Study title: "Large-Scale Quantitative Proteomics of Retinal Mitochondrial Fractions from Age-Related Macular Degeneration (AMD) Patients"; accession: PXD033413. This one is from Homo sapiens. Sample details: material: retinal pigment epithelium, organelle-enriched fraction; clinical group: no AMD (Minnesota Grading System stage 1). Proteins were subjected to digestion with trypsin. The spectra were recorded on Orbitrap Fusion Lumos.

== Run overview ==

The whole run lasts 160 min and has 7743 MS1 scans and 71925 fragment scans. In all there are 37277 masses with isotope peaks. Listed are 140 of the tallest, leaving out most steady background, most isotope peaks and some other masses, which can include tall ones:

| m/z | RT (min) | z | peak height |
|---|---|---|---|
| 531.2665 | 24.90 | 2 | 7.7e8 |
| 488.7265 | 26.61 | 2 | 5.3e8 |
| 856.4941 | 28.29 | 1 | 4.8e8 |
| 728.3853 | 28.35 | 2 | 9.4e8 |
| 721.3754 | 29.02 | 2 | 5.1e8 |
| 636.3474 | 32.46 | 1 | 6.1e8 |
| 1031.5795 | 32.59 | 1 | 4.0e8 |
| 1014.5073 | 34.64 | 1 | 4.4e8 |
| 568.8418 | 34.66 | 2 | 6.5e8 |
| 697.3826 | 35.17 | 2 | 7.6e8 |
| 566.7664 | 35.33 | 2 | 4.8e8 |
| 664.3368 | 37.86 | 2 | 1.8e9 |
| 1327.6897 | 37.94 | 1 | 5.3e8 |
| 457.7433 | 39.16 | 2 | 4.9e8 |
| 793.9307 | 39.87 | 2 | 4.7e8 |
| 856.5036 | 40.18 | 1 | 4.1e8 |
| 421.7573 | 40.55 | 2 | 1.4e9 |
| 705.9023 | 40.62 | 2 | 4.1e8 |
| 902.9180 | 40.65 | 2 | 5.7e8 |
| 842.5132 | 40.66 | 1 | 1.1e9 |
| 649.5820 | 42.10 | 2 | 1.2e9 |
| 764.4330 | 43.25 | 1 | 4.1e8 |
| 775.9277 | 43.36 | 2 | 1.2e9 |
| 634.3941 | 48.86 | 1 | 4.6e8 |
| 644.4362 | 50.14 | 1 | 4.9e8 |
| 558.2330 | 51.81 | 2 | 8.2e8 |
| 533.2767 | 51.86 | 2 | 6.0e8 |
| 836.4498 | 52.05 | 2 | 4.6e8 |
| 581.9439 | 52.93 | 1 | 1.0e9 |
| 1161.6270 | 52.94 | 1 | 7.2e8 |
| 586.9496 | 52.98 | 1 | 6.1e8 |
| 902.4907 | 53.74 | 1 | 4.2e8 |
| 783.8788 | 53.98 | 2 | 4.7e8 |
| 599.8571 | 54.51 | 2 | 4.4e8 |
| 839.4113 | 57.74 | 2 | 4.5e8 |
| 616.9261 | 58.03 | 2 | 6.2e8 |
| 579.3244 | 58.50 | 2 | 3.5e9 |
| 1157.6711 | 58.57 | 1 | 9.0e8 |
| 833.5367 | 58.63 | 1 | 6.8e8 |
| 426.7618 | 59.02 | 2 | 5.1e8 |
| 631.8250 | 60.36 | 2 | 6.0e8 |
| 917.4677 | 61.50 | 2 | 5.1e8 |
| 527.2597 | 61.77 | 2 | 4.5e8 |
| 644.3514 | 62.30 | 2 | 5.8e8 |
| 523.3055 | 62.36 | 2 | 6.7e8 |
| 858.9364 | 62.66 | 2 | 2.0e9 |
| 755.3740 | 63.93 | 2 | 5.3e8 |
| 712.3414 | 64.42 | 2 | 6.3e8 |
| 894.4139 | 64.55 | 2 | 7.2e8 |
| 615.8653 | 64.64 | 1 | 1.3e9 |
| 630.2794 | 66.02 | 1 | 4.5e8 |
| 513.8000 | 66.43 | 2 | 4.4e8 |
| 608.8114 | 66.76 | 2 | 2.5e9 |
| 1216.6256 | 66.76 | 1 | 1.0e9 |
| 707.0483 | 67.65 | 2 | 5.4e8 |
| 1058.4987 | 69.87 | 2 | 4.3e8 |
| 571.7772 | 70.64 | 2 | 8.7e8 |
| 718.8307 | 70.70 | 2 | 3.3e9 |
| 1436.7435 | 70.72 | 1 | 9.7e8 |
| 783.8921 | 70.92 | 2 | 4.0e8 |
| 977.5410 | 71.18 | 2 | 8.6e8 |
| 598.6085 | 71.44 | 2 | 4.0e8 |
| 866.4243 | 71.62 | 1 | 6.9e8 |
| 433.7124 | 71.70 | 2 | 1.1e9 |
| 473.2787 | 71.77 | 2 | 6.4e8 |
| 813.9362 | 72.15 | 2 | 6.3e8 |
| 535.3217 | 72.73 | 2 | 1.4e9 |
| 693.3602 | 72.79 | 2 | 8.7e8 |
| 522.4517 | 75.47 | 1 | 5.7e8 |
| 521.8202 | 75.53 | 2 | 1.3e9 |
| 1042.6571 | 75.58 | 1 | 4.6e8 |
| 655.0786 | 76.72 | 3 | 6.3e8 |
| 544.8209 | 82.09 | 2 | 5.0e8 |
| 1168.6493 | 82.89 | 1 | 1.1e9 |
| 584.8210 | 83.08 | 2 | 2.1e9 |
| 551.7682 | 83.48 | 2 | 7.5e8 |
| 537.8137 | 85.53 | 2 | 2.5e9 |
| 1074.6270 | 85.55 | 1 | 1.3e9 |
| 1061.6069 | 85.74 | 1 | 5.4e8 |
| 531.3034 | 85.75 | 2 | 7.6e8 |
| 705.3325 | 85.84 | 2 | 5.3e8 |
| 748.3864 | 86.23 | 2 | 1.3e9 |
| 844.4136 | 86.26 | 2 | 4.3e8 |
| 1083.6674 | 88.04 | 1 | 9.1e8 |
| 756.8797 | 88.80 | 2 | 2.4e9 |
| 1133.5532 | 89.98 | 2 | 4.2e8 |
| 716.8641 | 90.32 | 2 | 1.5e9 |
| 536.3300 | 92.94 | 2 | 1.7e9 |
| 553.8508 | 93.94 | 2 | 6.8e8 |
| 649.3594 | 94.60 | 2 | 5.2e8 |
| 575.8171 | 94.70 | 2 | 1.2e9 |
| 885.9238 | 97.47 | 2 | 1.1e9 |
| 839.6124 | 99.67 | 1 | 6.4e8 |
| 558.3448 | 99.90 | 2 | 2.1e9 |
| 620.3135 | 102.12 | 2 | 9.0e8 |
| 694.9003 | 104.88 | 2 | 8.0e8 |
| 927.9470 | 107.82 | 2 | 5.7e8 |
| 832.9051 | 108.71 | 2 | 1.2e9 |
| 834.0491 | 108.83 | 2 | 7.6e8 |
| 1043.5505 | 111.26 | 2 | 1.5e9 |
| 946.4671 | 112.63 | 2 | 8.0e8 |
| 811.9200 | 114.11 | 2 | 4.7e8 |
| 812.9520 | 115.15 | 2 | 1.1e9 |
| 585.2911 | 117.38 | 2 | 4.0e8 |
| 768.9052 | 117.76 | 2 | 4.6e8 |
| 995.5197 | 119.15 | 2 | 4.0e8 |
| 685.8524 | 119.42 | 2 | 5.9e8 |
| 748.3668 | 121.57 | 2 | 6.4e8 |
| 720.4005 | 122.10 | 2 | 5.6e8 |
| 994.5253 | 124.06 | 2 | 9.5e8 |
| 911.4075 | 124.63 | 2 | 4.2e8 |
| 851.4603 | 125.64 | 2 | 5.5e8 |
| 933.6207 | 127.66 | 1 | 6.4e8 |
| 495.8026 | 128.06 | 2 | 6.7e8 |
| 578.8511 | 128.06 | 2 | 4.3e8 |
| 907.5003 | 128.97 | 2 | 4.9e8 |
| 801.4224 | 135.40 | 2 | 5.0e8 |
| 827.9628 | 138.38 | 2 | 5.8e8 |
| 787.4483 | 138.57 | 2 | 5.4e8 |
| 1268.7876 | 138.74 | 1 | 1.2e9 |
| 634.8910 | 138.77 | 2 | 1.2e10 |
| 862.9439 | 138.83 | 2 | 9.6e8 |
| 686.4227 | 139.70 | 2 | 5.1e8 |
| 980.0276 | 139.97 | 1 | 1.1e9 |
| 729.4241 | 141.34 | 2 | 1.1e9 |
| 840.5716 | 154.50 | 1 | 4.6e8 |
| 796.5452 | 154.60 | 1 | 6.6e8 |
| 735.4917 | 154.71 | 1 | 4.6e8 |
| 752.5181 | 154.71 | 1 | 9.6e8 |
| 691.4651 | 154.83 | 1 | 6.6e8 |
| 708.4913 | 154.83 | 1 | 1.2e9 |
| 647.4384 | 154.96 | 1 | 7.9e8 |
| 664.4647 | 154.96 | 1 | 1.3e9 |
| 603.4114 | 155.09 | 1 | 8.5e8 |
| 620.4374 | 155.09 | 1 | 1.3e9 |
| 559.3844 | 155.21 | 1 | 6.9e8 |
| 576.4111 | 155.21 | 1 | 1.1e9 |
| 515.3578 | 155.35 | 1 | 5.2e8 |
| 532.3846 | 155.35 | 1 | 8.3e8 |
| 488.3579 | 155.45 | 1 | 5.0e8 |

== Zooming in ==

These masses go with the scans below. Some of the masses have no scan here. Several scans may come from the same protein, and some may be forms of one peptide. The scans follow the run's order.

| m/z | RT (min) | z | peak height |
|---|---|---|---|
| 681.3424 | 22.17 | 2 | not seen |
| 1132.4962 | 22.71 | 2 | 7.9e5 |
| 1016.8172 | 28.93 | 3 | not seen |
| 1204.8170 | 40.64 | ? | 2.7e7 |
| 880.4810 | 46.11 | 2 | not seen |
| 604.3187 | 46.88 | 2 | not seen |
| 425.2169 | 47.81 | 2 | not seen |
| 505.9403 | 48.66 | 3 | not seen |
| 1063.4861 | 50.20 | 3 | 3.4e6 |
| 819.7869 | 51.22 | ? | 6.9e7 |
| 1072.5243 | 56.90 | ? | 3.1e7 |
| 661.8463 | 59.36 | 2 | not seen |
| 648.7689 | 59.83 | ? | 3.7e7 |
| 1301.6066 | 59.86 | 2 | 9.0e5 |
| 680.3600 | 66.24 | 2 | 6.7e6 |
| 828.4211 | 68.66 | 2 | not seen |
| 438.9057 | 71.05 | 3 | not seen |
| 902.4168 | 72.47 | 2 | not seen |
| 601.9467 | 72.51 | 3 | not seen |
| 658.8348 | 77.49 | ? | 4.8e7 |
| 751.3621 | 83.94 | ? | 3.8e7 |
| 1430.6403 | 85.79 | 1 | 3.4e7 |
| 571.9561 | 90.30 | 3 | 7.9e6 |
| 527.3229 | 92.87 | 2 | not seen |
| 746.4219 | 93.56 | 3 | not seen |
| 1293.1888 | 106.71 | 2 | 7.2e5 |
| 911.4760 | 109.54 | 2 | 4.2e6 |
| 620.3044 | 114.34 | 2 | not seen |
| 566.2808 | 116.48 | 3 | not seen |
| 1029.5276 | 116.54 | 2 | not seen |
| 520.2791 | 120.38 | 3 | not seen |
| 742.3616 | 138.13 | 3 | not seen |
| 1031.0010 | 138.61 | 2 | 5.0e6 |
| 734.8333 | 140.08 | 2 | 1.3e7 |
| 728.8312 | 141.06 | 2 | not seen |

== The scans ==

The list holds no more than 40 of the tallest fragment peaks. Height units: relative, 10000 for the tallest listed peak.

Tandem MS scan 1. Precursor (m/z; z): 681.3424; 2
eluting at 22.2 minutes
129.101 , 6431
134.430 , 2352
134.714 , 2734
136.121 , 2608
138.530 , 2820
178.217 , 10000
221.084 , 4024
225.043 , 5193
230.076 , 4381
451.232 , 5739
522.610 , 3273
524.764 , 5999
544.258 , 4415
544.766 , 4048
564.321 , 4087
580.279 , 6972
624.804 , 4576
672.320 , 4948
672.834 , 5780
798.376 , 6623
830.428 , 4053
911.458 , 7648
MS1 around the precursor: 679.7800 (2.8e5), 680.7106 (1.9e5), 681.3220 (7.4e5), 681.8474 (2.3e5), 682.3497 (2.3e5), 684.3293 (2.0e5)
Fragment ions: 798.376 -> y6, 911.458 -> y7 +I, 524.764 -> y8++ +H, 624.804 -> y10++ +AE, 451.232 -> b4, 564.321 -> b5 +I, 830.428 -> b7 +EH, 544.258 -> b9++ +EQ, 129.101 -> y1-H2O, 580.279 -> y9-H2O++, 672.834 -> precursor-NH3++
Rank 1: LAEHIEHEQQK
Match confidence: very strong
Protein: Neurofibromin (NF1, P21359)

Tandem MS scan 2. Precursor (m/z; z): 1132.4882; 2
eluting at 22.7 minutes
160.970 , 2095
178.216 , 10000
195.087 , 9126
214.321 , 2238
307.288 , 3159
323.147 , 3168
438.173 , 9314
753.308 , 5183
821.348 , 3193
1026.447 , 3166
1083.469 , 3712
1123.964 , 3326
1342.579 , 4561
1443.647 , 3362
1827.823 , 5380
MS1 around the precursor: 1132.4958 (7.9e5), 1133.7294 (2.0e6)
Fragment ions: 753.308 -> y6, 1026.447 -> y9 +SSV, 1083.469 -> y10 +G, 1342.579 -> y13 +GTT, 1443.647 -> y14 +T, 195.087 -> b2 +GH, 323.147 -> b3 +Q, 438.173 -> b4 +D, 821.348 -> b8, 1123.964 -> precursor-NH3++
Rank 1: GHQDPSQATGTTGSSVSC(cam)TEEK
Match confidence: strong
Protein: Protein FAM210B, mitochondrial (FAM210B, Q96KR6)

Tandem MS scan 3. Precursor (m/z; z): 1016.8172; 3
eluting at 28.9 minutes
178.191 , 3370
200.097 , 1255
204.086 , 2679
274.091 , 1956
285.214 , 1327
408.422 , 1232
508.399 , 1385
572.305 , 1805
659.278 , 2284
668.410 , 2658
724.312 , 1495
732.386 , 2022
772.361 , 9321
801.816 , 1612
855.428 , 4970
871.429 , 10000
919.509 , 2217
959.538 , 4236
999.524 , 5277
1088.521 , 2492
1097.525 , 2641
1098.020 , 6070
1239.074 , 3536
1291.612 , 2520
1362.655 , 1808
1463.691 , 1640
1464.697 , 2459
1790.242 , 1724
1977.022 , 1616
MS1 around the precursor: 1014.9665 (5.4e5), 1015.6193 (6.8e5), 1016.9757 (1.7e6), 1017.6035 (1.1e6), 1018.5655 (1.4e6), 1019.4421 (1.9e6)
Fragment ions: 732.386 -> y6, 1291.612 -> y12, 1362.655 -> y13 +A, 1463.691 -> y14 +T, 1097.525 -> y22++, 572.305 -> b6, 855.428 -> b9 +PGE, 1239.074 -> b26++, 1088.521 -> y22-H2O++, 1098.020 -> y22++ isotope, 1464.697 -> y14 isotope
Rank 1: KGASDLPGEPPAEGAAHTASSAQADC(cam)TARPK
Match confidence: weak
Protein: Beta/gamma crystallin domain-containing protein 1 (CRYBG1, Q9Y4K1), if the peptide is right

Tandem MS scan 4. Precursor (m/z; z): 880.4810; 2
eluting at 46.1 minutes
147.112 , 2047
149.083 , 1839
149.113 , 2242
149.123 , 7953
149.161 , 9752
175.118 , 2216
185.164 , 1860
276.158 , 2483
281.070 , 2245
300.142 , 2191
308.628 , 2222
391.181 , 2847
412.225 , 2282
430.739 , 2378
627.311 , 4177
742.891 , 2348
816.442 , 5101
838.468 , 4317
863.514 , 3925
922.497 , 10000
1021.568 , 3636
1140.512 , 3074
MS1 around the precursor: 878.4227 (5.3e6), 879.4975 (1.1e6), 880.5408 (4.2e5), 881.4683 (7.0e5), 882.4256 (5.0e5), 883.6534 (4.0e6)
Fragment ions: 147.112 -> y1 +K, 276.158 -> y2 +E, 391.181 -> y3 +D, 627.311 -> y5 +HV, 922.497 -> y8 +PVV, 1021.568 -> y9 +V, 838.468 -> b8, 185.164 -> a2
Rank 1: VLDGPEKVPVVHVDEK
Match confidence: strong
Protein: Nuclear pore membrane glycoprotein 210 (NUP210, Q8TEM1)

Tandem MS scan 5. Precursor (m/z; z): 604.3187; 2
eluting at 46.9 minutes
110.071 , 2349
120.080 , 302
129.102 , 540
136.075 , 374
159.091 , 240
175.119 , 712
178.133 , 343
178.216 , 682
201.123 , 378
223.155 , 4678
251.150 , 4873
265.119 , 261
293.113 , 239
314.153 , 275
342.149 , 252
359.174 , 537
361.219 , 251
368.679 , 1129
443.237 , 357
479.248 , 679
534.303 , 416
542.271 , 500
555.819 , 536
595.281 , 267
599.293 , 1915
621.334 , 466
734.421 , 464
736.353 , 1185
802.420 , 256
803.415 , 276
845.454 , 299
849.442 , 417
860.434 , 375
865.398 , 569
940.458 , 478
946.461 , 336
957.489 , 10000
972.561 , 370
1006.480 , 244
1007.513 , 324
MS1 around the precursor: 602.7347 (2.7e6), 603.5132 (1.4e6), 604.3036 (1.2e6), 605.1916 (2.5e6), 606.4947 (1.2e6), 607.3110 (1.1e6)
Fragment ions: 175.119 -> y1 +R, 443.237 -> y4 +PGN, 803.415 -> y7 +VNF, 860.434 -> y8 +G, 957.489 -> y9 +P, 479.248 -> y9++, 251.150 -> b2 +HL, 940.458 -> y9-NH3, 223.155 -> a2, 110.071 -> H immonium, 120.080 -> F immonium
Rank 1: HLPGVNFPGNR
Match confidence: very strong
Protein: Protein O-mannosyl-transferase TMEM260 (TMEM260, Q9NX78)
Likely also present: EASADLSPYVR (2+), giving 534.303 -> y4, 621.334 -> y5, 734.421 -> y6, 849.442 -> y7, 1007.513 -> y9

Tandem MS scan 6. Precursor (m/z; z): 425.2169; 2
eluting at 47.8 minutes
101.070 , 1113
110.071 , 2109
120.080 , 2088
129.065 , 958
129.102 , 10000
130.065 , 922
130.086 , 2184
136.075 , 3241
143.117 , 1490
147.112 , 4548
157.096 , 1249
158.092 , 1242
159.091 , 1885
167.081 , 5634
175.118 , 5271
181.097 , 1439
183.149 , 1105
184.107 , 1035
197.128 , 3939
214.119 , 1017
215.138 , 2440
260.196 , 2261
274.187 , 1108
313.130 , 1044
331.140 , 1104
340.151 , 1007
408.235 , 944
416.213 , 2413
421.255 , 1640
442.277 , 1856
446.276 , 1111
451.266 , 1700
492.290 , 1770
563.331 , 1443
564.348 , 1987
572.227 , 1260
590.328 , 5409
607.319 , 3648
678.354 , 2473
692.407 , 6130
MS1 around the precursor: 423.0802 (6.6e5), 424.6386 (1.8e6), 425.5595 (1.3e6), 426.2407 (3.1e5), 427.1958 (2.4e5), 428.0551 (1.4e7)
Fragment ions: 147.112 -> y1 +K, 260.196 -> y2 +L, 446.276 -> y3 +W, 590.328 -> y5 +GS, 129.102 -> y1-H2O, 130.086 -> y1-NH3, 572.227 -> b5-H2O, 101.070 -> a1, 416.213 -> precursor-H2O++, 313.130 -> internal GSW-H2O, 331.140 -> internal GSW, 159.091 -> W immonium
Rank 1: QMGSWLK
Match confidence: very strong
Protein: Plasma alpha-L-fucosidase (FUCA2, Q9BTY2)
Likely also present: GVGAIYIR (2+), giving 157.096 -> b2, 175.118 -> y1, 214.119 -> b3, 451.266 -> y3, 564.348 -> y4, 692.407 -> y6

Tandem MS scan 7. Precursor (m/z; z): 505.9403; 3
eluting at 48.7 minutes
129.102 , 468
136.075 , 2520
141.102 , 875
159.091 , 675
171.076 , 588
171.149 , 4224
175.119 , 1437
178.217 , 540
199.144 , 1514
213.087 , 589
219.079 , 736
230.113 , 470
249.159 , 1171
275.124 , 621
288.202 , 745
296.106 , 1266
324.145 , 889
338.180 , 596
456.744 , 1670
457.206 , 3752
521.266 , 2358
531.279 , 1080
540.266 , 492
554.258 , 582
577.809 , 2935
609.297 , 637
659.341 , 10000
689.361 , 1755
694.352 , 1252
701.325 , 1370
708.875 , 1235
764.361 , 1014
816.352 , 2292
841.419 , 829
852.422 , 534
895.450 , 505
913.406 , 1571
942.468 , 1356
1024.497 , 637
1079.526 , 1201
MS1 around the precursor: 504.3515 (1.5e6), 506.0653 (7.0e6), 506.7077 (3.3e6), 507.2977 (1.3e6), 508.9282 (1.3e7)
Fragment ions: 175.119 -> y1 +R, 456.744 -> y8++, 521.266 -> y9++ +E, 577.809 -> y10++ +L, 659.341 -> y11++ +Y, 708.875 -> y12++ +V, 199.144 -> b2 +VV, 895.450 -> y8-NH3, 1024.497 -> y9-NH3, 171.149 -> a2, 136.075 -> Y immonium
Rank 1: VVYLEGC(cam)GPPLRR
Match confidence: very strong
Protein: Tetraspanin-10 (TSPAN10, Q9H1Z9)

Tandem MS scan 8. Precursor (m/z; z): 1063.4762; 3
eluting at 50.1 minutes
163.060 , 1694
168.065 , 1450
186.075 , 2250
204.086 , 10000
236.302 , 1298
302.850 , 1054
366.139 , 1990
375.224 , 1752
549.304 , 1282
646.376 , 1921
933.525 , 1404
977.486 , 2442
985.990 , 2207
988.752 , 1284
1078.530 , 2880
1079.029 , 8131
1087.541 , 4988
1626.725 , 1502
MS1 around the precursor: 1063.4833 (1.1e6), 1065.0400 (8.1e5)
Fragment ions: no ion series assigned
Rank 1: unknown

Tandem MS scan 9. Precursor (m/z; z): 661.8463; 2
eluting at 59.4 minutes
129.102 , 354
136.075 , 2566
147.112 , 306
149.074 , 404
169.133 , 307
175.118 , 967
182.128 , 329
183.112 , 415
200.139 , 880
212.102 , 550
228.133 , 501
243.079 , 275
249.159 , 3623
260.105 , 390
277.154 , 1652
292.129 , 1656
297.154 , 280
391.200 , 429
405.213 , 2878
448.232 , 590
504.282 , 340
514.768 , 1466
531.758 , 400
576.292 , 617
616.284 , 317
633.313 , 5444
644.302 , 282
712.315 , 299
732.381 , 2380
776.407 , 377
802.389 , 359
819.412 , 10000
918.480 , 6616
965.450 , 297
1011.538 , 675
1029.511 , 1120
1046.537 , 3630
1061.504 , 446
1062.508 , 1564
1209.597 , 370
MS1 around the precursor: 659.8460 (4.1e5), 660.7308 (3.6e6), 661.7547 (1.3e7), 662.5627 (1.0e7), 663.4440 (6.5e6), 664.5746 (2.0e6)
Fragment ions: 175.118 -> y1 +R, 448.232 -> y3 +C(cam)L, 576.292 -> y4 +Q, 633.313 -> y5 +G, 732.381 -> y6 +V, 819.412 -> y7 +S, 918.480 -> y8 +V, 1046.537 -> y9 +Q, 1209.597 -> y10 +Y, 277.154 -> b2 +LY, 405.213 -> b3 +Q, 504.282 -> b4 +V, 616.284 -> y5-NH3, 802.389 -> y7-NH3, 1029.511 -> y9-NH3, 514.768 -> y9-H2O++, 249.159 -> a2, 200.139 -> internal QV-CO, 228.133 -> internal QV, 292.129 -> internal YQ, 136.075 -> Y immonium
Rank 1: LYQVSVGQC(cam)LR
Match confidence: very strong
Protein: Polypeptide N-acetylgalactosaminyltransferase 11 (GALNT11, Q8NCW6)

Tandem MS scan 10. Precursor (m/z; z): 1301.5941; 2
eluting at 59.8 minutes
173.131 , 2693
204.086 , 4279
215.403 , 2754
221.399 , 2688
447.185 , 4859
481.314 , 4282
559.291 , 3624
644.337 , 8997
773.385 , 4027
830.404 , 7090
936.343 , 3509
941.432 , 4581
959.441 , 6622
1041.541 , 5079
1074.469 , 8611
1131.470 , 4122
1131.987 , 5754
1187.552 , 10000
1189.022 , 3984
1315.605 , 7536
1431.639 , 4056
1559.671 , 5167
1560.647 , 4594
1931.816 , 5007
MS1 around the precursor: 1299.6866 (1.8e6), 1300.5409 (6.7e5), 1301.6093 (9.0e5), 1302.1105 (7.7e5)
Fragment ions: 644.337 -> y6, 773.385 -> y7 +E, 830.404 -> y8 +G, 959.441 -> y9 +E, 1074.469 -> y10 +D, 1187.552 -> y11 +L, 1315.605 -> y13 +GA, 1559.671 -> y15 +ED, 941.432 -> y9-H2O, 447.185 -> internal PAYD
Rank 1: ILGGPAYDQQEDGALDEGEGPQSQK
Match confidence: strong
Protein: Sorting nexin-25 (SNX25, Q9H3E2)

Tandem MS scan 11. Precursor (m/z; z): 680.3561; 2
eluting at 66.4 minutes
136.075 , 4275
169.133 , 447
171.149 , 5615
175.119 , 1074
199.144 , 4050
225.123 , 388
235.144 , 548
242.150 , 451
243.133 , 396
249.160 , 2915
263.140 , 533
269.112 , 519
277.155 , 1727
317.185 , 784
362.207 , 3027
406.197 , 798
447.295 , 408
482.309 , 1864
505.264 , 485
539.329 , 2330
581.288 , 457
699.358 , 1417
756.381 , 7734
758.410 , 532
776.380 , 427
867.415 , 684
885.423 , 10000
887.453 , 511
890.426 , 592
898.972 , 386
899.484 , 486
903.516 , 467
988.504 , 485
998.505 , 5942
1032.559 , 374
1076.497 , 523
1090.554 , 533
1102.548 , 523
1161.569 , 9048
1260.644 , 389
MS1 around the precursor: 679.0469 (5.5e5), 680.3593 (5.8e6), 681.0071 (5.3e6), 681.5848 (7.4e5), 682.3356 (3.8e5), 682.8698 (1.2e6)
Against scan 7, the neutral mass is about 156.10 Da lighter. Recurring here: scan 7's b2 and y1. Moved by the same mass, divided by the ion's charge: scan 7's y11++ to 581.288 (y10++ here).
Fragment ions: 175.119 -> y1 +R, 482.309 -> y4 +PPL, 539.329 -> y5 +G, 699.358 -> y6 +C(cam), 756.381 -> y7 +G, 885.423 -> y8 +E, 998.505 -> y9 +L, 1161.569 -> y10 +Y, 581.288 -> y10++, 1260.644 -> y11 +V, 199.144 -> b2 +VV, 362.207 -> b3 +Y, 867.415 -> y8-H2O, 171.149 -> a2, 225.123 -> internal LE-H2O, 235.144 -> internal VY-CO, 243.133 -> internal LE, 249.160 -> internal YL-CO, 263.140 -> internal VY, 277.155 -> internal YL, 406.197 -> internal YLE, 505.264 -> internal VYLE, 136.075 -> Y immonium
Rank 1: VVYLEGC(cam)GPPLR
Match confidence: very strong
Protein: Tetraspanin-10 (TSPAN10, Q9H1Z9)

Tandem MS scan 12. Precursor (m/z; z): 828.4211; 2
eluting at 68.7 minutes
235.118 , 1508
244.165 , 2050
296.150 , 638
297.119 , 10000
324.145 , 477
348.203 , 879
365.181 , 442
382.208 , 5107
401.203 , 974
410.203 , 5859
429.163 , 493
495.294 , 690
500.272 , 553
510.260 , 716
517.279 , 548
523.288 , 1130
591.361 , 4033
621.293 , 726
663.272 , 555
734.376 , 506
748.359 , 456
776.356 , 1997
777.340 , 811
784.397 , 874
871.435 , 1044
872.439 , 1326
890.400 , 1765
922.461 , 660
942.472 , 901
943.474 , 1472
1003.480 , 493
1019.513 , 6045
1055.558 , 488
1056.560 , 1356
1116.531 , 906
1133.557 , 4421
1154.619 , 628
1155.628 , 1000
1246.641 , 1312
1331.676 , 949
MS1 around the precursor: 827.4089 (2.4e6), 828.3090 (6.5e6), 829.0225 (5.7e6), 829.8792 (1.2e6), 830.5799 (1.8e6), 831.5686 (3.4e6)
Fragment ions: 244.165 -> y2 +PK, 591.361 -> y5 +PHL, 922.461 -> y8 +SED, 1019.513 -> y9 +P, 510.260 -> y9++, 1133.557 -> y10 +N, 1246.641 -> y11 +I, 297.119 -> b3 +(pyro)-QGQ, 410.203 -> b4 +I, 523.288 -> b5 +I, 734.376 -> b7 +NP, 1116.531 -> y10-NH3, 382.208 -> a4, 495.294 -> a5, 235.118 -> internal PH, 348.203 -> internal PHL, 429.163 -> internal PSED, 663.272 -> internal PSEDPH
Rank 1: (pyro)-QGQIINPSEDPHLPK
Match confidence: very strong
Protein: 2-oxoisovalerate dehydrogenase subunit alpha, mitochondrial (BCKDHA, P12694)
Likely also present: VTAEVVLAHLGGGSTSR (2+), giving 401.203 -> b4, 500.272 -> b5, 621.293 -> y7, 871.435 -> y9, 942.472 -> y10, 1055.558 -> y11, 1154.619 -> y12

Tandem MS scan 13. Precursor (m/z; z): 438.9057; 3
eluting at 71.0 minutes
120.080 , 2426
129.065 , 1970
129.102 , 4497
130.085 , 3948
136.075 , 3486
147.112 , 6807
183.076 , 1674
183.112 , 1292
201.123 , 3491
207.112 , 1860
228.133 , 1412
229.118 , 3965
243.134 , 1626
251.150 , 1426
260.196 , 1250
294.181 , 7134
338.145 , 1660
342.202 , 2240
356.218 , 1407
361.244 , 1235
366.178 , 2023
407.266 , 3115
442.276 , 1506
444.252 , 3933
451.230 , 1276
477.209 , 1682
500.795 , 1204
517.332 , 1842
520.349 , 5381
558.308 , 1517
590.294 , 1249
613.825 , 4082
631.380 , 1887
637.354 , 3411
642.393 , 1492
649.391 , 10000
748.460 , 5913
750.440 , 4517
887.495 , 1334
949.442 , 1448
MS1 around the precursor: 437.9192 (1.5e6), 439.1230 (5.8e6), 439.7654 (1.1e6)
Fragment ions: 147.112 -> y1 +K, 260.196 -> y2 +L, 361.244 -> y3 +T, 637.354 -> y5 +FE, 750.440 -> y6 +L, 887.495 -> y7 +H, 444.252 -> y7++, 500.795 -> y8++ +L, 558.308 -> y9++ +D, 129.102 -> y1-H2O, 130.085 -> y1-NH3, 613.825 -> y10-NH3++, 183.076 -> b2-NH3, 366.178 -> internal DLH, 120.080 -> F immonium
Rank 1: AQDLHLFETLK
Match confidence: very strong
Protein: NBAS subunit of NRZ tethering complex (NBAS, A2RRP1)

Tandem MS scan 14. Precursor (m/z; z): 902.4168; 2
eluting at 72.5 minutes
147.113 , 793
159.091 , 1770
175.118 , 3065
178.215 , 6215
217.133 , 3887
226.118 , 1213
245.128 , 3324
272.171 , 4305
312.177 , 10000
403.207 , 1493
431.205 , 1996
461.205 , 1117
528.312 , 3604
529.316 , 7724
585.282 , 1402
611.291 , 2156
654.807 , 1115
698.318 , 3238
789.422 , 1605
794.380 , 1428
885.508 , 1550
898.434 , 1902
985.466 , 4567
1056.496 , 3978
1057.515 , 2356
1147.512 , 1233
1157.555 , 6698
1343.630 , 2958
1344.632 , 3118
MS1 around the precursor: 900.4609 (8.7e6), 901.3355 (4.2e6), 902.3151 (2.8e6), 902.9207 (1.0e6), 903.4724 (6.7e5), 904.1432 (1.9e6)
Fragment ions: 175.118 -> y1 +R, 312.177 -> y2 +H, 611.291 -> y5 +PSD, 698.318 -> y6 +S, 898.434 -> y8 +SL, 985.466 -> y9 +S, 1056.496 -> y10 +A, 1157.555 -> y11 +T, 1343.630 -> y12 +W, 794.380 -> y14++ +PF, 461.205 -> b4, 217.133 -> internal PF-CO, 245.128 -> internal PF, 431.205 -> internal PFW, 159.091 -> W immonium, 1344.632 -> y12 isotope
Rank 1: TDPFWTASSLSPSDHR
Match confidence: very strong
Protein: Glycerophosphodiester phosphodiesterase domain-containing protein 5 (GDPD5, Q8WTR4)

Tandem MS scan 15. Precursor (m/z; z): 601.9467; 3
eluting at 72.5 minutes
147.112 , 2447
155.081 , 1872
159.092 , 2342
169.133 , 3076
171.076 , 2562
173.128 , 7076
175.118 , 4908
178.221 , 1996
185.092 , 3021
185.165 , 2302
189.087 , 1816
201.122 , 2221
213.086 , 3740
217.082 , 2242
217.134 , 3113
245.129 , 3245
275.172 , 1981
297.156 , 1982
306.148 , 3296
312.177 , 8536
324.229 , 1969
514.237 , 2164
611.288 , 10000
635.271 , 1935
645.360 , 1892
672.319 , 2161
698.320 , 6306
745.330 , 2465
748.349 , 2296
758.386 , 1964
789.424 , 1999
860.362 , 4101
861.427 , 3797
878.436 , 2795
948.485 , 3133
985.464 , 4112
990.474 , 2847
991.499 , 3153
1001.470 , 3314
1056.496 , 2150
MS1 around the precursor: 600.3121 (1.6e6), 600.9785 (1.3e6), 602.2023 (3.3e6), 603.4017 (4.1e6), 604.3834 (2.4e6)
Same neutral mass as scan 14, in a different charge state and at about the same time. Shared peaks include that scan's y1, y2, y5, y6, y9 and y10.
Fragment ions: 175.118 -> y1 +R, 312.177 -> y2 +H, 514.237 -> y4 +SD, 611.288 -> y5 +P, 306.148 -> y5++, 698.320 -> y6 +S, 985.464 -> y9 +SSL, 1056.496 -> y10 +A, 672.319 -> y12++ +WT, 217.082 -> b2 +TD, 189.087 -> a2, 159.092 -> W immonium
Rank 1: TDPFWTASSLSPSDHR
Match confidence: very strong
Protein: Glycerophosphodiester phosphodiesterase domain-containing protein 5 (GDPD5, Q8WTR4)

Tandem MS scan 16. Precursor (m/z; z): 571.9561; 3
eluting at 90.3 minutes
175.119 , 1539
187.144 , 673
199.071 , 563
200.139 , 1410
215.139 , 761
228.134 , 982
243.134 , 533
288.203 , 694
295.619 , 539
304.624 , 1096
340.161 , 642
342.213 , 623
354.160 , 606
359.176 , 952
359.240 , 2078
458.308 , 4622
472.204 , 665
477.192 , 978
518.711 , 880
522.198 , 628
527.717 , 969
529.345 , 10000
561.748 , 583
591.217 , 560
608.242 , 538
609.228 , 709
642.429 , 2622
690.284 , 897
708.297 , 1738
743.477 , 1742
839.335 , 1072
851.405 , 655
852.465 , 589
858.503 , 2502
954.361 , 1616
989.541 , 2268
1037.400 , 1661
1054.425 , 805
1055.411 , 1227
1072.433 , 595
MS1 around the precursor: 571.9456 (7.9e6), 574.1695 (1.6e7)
Fragment ions: 175.119 -> y1 +R, 288.203 -> y2 +L, 359.240 -> y3 +A, 458.308 -> y4 +V, 529.345 -> y5 +A, 642.429 -> y6 +L, 743.477 -> y7 +T, 858.503 -> y8 +D, 989.541 -> y9 +M, 1072.433 -> b10, 342.213 -> y3-NH3, 199.071 -> b2-NH3, 522.198 -> b5-NH3, 608.242 -> b6-H2O, 609.228 -> b6-NH3, 304.624 -> b6-H2O++, 708.297 -> b7-NH3, 354.160 -> b7-H2O++, 839.335 -> b8-NH3, 954.361 -> b9-NH3, 477.192 -> b9-H2O++, 1054.425 -> b10-H2O, 1055.411 -> b10-NH3, 527.717 -> b10-H2O++, 187.144 -> internal TL-CO, 215.139 -> internal TL
Rank 1: QSEGHSVMDTLAVALR
Match confidence: very strong
Protein: Rab effector MyRIP (MYRIP, Q8NFW9)

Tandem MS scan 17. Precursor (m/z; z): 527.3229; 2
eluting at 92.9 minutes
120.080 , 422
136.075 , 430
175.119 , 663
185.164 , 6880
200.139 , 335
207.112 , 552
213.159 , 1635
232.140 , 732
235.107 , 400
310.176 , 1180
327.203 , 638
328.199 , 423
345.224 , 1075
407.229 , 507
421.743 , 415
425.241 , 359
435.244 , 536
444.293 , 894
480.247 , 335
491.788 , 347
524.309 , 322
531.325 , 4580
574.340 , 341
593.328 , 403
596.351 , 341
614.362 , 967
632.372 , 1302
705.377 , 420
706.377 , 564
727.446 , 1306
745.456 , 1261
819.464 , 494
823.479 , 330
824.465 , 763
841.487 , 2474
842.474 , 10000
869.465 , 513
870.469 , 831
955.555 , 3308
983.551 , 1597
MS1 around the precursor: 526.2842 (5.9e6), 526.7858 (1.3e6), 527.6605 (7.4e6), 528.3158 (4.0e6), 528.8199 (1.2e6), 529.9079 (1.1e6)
Fragment ions: 841.487 -> y7, 213.159 -> b2 +VL, 823.479 -> y7-H2O, 824.465 -> y7-NH3, 524.309 -> b5-NH3, 185.164 -> a2
Rank 1: VLLQSHTKK
Match confidence: weak
Protein: Leucine-rich repeat-containing protein 66 (LRRC66, Q68CR7), if the peptide is right

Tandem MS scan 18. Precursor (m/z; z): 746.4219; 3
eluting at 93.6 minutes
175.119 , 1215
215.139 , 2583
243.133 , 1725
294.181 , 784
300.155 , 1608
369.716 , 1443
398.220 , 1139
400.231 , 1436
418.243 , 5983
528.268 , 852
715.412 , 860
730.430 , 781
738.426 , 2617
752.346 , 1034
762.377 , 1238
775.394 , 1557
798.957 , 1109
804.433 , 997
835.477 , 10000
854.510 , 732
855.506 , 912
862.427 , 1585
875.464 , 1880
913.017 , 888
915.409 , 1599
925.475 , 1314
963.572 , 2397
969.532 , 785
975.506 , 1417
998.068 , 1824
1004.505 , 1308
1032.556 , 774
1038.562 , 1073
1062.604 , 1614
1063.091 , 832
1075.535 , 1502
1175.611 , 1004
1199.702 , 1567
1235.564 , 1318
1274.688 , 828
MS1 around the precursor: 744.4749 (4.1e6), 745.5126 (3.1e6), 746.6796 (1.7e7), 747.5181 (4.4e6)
Fragment ions: no ion series assigned
Rank 1: unidentified

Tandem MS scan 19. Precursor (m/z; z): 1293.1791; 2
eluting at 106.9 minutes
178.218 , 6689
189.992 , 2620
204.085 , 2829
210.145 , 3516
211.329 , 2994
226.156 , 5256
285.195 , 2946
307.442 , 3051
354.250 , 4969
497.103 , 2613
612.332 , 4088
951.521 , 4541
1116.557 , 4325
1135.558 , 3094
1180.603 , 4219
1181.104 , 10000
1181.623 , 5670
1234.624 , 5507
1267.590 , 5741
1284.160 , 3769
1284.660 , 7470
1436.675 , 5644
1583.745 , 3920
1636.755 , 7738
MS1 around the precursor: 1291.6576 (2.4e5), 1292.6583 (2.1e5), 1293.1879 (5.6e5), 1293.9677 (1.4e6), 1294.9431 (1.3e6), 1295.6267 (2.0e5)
Fragment ions: 1135.558 -> y9, 1234.624 -> y10 +V, 1436.675 -> y12 +SD, 1583.745 -> y13 +F, 1116.557 -> y19++, 1180.603 -> y20++ +K, 226.156 -> b2 +KP, 354.250 -> b3 +K, 1284.160 -> precursor-H2O++, 1284.660 -> precursor-NH3++, 1181.104 -> y20++ isotope
Rank 1: KPKPNPNLLFSDVYQEMPAQLR
Match confidence: strong
Protein: 2-oxoisovalerate dehydrogenase subunit alpha, mitochondrial (BCKDHA, P12694)

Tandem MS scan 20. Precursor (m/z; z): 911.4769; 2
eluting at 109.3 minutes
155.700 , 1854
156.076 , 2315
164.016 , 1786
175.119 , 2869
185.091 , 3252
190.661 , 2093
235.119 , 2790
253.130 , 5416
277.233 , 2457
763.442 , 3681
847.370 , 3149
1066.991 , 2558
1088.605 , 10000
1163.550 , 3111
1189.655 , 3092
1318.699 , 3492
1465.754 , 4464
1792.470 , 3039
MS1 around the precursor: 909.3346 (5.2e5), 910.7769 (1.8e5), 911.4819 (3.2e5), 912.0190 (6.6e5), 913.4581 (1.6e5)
Fragment ions: 175.119 -> y1 +R, 763.442 -> y7, 1088.605 -> y10 +PLD, 1189.655 -> y11 +T, 1318.699 -> y12 +E, 1465.754 -> y13 +F
Rank 1: NNKFETPLDLAALYGR
Match confidence: strong
Protein: Ankyrin repeat and SAM domain-containing protein 1A (ANKS1A, Q92625)

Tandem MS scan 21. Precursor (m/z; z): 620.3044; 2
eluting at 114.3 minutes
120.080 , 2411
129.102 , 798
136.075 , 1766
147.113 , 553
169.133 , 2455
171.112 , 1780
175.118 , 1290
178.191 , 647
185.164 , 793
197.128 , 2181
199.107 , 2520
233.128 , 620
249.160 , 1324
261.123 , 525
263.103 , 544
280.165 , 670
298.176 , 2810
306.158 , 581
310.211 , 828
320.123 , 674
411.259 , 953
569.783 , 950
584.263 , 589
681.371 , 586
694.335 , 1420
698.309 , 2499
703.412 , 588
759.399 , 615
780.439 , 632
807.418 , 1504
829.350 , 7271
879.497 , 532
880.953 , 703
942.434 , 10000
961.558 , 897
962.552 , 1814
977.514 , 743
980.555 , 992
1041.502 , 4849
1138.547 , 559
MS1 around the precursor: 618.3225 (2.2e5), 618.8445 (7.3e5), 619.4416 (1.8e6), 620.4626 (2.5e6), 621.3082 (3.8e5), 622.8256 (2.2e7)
Fragment ions: 175.118 -> y1 +R, 306.158 -> y2 +M, 584.263 -> y4 +FM, 698.309 -> y5 +N, 829.350 -> y6 +M, 942.434 -> y7 +L, 1041.502 -> y8 +V, 1138.547 -> y9 +P, 569.783 -> y9++, 199.107 -> b2 +TP, 298.176 -> b3 +V, 411.259 -> b4 +L, 280.165 -> b3-H2O, 171.112 -> a2, 169.133 -> internal PV-CO, 197.128 -> internal PV, 310.211 -> internal PVL, 120.080 -> F immonium
Rank 1: TPVLMNFMMR
Match confidence: very strong
Protein: Growth hormone-inducible transmembrane protein (GHITM, Q9H3K2)

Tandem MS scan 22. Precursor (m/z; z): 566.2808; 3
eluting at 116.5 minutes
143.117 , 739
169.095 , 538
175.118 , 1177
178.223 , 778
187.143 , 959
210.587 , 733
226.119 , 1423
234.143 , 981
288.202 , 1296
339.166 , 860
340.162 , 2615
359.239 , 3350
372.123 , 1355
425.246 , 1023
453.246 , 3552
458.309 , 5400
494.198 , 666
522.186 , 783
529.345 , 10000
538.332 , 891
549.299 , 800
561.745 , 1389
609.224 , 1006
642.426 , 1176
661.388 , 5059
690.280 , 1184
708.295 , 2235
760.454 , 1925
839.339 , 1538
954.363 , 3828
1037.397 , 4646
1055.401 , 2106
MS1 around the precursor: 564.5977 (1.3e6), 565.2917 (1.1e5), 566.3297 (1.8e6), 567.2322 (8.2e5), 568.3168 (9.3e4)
Relative to scan 16, this peptide measures about 17.03 Da lighter. The peaks in common include scan 16's y1, y2, y3, y4, y5 and y6. Shifted by that mass: that scan's b10 to 1055.401.
Fragment ions: 175.118 -> y1 +R, 288.202 -> y2 +L, 359.239 -> y3 +A, 458.309 -> y4 +V, 529.345 -> y5 +A, 642.426 -> y6 +L, 522.186 -> b5, 609.224 -> b6 +S, 708.295 -> b7 +V, 839.339 -> b8 +M, 954.363 -> b9 +D, 1055.401 -> b10 +T, 690.280 -> b7-H2O, 1037.397 -> b10-H2O, 494.198 -> a5
Rank 1: (pyro)-QSEGHSVMDTLAVALR
Match confidence: very strong
Protein: Rab effector MyRIP (MYRIP, Q8NFW9)

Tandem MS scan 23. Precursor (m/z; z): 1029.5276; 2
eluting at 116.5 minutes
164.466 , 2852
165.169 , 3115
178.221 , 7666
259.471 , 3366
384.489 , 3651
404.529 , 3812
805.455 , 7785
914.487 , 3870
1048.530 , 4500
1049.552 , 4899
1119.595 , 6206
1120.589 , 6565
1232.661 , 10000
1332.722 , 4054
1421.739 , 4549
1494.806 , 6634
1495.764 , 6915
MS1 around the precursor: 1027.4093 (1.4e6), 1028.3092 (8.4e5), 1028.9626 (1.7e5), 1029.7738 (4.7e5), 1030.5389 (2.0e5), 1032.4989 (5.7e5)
Fragment ions: 805.455 -> y7, 1048.530 -> y9 +NE, 1119.595 -> y10 +A, 1232.661 -> y11 +L, 1494.806 -> y13 +YV, 1120.589 -> y10 isotope
Rank 1: FTESVYVLANEPSVALYR
Match confidence: strong
Protein: BLOC-1-related complex subunit 8 (BORCS8, Q96FH0)

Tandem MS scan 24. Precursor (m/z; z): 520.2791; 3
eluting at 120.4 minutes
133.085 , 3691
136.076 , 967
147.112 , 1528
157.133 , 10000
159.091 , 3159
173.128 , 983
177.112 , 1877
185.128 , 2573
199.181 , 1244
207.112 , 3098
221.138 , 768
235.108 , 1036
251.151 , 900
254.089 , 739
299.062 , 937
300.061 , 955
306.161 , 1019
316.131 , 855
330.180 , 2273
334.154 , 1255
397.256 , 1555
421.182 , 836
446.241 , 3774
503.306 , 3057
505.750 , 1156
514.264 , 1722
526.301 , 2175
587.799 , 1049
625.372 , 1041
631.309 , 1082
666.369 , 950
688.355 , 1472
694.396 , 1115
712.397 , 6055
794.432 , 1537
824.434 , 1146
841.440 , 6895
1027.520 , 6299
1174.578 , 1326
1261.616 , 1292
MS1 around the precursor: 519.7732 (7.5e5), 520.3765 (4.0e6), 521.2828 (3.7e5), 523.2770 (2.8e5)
Fragment ions: 147.112 -> y1 +K, 397.256 -> y3 +HL, 526.301 -> y4 +E, 625.372 -> y5 +V, 712.397 -> y6 +S, 841.440 -> y7 +E, 1027.520 -> y8 +W, 514.264 -> y8++, 1174.578 -> y9 +F, 587.799 -> y9++, 1261.616 -> y10 +S, 631.309 -> y10++, 185.128 -> b2 +AL, 694.396 -> y6-H2O, 505.750 -> y8-NH3++, 157.133 -> a2, 207.112 -> internal SF-CO, 235.108 -> internal SF, 251.151 -> internal HL, 306.161 -> internal FW-CO, 316.131 -> internal WE, 334.154 -> internal FW, 159.091 -> W immonium
Rank 1: ALISFWESVEHLK
Match confidence: very strong
Protein: Sorting nexin-25 (SNX25, Q9H3E2)

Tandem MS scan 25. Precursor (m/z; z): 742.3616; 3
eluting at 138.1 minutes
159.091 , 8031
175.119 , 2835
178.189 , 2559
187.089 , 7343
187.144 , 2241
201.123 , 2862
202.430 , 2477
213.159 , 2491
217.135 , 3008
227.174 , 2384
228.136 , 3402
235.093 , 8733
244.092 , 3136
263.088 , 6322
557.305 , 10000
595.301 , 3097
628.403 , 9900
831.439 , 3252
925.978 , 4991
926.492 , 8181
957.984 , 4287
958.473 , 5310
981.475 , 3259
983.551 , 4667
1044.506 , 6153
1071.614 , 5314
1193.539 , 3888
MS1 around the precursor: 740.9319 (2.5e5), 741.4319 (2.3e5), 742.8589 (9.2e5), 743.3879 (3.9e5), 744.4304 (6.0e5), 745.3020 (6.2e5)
Fragment ions: no ion series assigned
Rank 1: no peptide assigned

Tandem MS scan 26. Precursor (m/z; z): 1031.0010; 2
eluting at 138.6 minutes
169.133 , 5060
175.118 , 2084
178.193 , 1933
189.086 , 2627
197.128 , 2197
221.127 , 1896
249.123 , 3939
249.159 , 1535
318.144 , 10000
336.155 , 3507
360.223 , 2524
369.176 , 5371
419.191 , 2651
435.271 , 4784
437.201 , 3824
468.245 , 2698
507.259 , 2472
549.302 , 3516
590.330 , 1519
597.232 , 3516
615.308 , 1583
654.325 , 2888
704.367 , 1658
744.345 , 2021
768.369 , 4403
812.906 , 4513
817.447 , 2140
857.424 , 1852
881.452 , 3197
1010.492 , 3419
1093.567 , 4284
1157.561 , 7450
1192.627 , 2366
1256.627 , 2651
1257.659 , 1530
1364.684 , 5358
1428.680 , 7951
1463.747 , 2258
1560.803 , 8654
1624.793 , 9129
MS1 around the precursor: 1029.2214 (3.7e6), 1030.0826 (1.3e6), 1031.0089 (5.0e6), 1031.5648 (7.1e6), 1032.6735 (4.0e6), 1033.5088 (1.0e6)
Fragment ions: 360.223 -> y3 +NVK, 507.259 -> y4 +M(ox), 654.325 -> y5 +F, 768.369 -> y6 +N, 881.452 -> y7 +L, 1010.492 -> y8 +E, 1157.561 -> y9 +F, 1256.627 -> y10 +V, 1428.680 -> y12 +GD, 1624.793 -> y14 +PV, 812.906 -> y14++, 189.086 -> b2 +TS, 336.155 -> b3 +F, 437.201 -> b4 +T, 590.330 -> y5-CH4SO, 704.367 -> y6-CH4SO, 1093.567 -> y9-CH4SO, 1192.627 -> y10-CH4SO, 1364.684 -> y12-CH4SO, 1463.747 -> y13-CH4SO, 1560.803 -> y14-CH4SO, 318.144 -> b3-H2O, 419.191 -> b4-H2O, 615.308 -> b6-H2O, 169.133 -> internal PV-CO, 197.128 -> internal PV, 221.127 -> internal FT-CO, 249.123 -> internal FT, 369.176 -> internal PVGD, 468.245 -> internal PVGDV
Rank 1: TSFTPVGDVFELNFM(ox)NVK
Match confidence: very strong
Protein: Dolichyl-diphosphooligosaccharide--protein glycosyltransferase subunit 2 (RPN2, P04844)

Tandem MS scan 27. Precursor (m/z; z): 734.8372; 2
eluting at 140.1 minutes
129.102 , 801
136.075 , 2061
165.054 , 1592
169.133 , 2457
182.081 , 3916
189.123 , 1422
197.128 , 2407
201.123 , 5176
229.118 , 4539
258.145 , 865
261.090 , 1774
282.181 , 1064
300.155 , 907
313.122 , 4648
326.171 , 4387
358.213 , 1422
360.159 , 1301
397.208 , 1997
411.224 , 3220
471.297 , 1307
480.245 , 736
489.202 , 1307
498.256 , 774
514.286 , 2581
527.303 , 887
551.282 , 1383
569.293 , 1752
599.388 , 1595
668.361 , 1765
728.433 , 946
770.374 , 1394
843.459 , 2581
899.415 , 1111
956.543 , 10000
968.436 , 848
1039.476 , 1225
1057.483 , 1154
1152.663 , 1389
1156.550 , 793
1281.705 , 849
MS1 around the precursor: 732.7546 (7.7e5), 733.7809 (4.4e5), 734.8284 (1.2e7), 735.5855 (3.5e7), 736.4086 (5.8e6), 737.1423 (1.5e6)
Fragment ions: 182.081 -> y1 +Y, 313.122 -> y2 +M, 229.118 -> b2 +DL, 360.159 -> b3 +M, 489.202 -> b4 +E, 770.374 -> b7 +PAL, 899.415 -> b8 +E, 1057.483 -> b10 +SA, 1156.550 -> b11 +V, 968.436 -> b9-H2O, 1039.476 -> b10-H2O, 201.123 -> a2, 258.145 -> internal SAV, 282.181 -> internal PAL, 411.224 -> internal EPAL, 498.256 -> internal PALES, 569.293 -> internal PALESA, 136.075 -> Y immonium
Rank 1: DLMEPALESAVMY
Match confidence: very strong
Protein: Rab effector MyRIP (MYRIP, Q8NFW9)

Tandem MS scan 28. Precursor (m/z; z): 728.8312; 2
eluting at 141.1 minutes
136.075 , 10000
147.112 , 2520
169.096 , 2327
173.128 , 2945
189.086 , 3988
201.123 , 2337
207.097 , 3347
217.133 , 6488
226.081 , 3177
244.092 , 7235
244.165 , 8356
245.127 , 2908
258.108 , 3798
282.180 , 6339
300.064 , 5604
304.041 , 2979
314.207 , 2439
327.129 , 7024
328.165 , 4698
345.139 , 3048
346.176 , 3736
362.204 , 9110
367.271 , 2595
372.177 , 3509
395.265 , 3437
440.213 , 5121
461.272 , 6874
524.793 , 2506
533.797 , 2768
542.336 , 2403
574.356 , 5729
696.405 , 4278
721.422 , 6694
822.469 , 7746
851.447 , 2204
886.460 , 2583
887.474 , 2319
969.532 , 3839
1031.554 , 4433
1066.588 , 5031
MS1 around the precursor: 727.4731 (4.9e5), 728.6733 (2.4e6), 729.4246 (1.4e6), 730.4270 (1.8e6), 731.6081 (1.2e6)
Fragment ions: 147.112 -> y1 +K, 362.204 -> y3 +NT, 461.272 -> y4 +V, 574.356 -> y5 +L, 721.422 -> y6 +F, 822.469 -> y7 +T, 969.532 -> y8 +F, 1066.588 -> y9 +P, 533.797 -> y9++, 304.041 -> b2 +C(pyrocam)C(cam), 524.793 -> y9-H2O++, 328.165 -> internal PFT-H2O, 346.176 -> internal PFT
Rank 1: C(pyrocam)C(cam)SPFTFLVNTK
Match confidence: strong
Protein: Rab effector MyRIP (MYRIP, Q8NFW9)

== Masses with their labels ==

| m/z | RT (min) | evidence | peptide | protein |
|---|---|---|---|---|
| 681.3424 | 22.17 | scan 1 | LAEHIEHEQQK | NF1 |
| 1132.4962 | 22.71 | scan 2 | GHQDPSQATGTTGSSVSC(cam)TEEK | FAM210B |
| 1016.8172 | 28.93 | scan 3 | KGASDLPGEPPAEGAAHTASSAQADC(cam)TARPK (uncertain) | CRYBG1, if the peptide is right |
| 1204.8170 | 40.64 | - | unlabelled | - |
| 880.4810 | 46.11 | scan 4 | VLDGPEKVPVVHVDEK | NUP210 |
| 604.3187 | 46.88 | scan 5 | HLPGVNFPGNR | TMEM260 |
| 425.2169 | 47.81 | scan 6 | QMGSWLK | FUCA2 |
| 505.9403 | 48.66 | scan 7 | VVYLEGC(cam)GPPLRR | TSPAN10 |
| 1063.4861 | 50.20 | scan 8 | unlabelled | - |
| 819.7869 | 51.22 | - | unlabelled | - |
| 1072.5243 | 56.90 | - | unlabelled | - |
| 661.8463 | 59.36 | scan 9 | LYQVSVGQC(cam)LR | GALNT11 |
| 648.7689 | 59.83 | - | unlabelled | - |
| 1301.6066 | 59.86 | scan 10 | ILGGPAYDQQEDGALDEGEGPQSQK | SNX25 |
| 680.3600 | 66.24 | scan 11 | VVYLEGC(cam)GPPLR | TSPAN10 |
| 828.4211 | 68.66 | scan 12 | (pyro)-QGQIINPSEDPHLPK | BCKDHA |
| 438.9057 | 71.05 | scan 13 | AQDLHLFETLK | NBAS |
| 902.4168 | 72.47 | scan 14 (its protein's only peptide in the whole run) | TDPFWTASSLSPSDHR | GDPD5 (rests on one peptide) |
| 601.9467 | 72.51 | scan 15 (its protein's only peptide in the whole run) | TDPFWTASSLSPSDHR | GDPD5 (rests on one peptide) |
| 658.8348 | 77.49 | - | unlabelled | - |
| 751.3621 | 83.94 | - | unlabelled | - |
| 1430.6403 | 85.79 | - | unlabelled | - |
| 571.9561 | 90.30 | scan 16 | QSEGHSVMDTLAVALR | MYRIP |
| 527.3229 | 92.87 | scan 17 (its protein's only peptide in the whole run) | VLLQSHTKK (uncertain) | LRRC66, if the peptide is right (rests on one peptide) |
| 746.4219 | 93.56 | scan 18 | unlabelled | - |
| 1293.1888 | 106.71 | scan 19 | KPKPNPNLLFSDVYQEMPAQLR | BCKDHA |
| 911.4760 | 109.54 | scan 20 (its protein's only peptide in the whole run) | NNKFETPLDLAALYGR | ANKS1A (rests on one peptide) |
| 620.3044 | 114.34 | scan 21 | TPVLMNFMMR | GHITM |
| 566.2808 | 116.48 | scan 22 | (pyro)-QSEGHSVMDTLAVALR | MYRIP |
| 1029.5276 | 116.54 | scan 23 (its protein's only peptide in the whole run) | FTESVYVLANEPSVALYR | BORCS8 (rests on one peptide) |
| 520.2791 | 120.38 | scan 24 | ALISFWESVEHLK | SNX25 |
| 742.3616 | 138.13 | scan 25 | unlabelled | - |
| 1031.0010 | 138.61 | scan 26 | TSFTPVGDVFELNFM(ox)NVK | RPN2 |
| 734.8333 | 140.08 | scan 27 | DLMEPALESAVMY | MYRIP |
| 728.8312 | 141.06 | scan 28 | C(pyrocam)C(cam)SPFTFLVNTK | MYRIP |

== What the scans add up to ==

- Scans 7 and 11: 2 peptides of Tetraspanin-10 (TSPAN10, Q9H1Z9). These scans cover residues 273-285 of its 355 residues.
- Scans 10 and 24: 2 peptides of Sorting nexin-25 (SNX25, Q9H3E2). These scans cover residues 260-284 and 312-324 of its 840 residues.
- Scans 12 and 19: 2 peptides of 2-oxoisovalerate dehydrogenase subunit alpha, mitochondrial (BCKDHA, P12694). These scans cover residues 85-99 and 400-421 of its 445 residues.
- Scans 16, 22, 27 and 28: 3 peptides of Rab effector MyRIP (MYRIP, Q8NFW9). These scans cover residues 67-78, 181-196 and 847-859 of its 859 residues.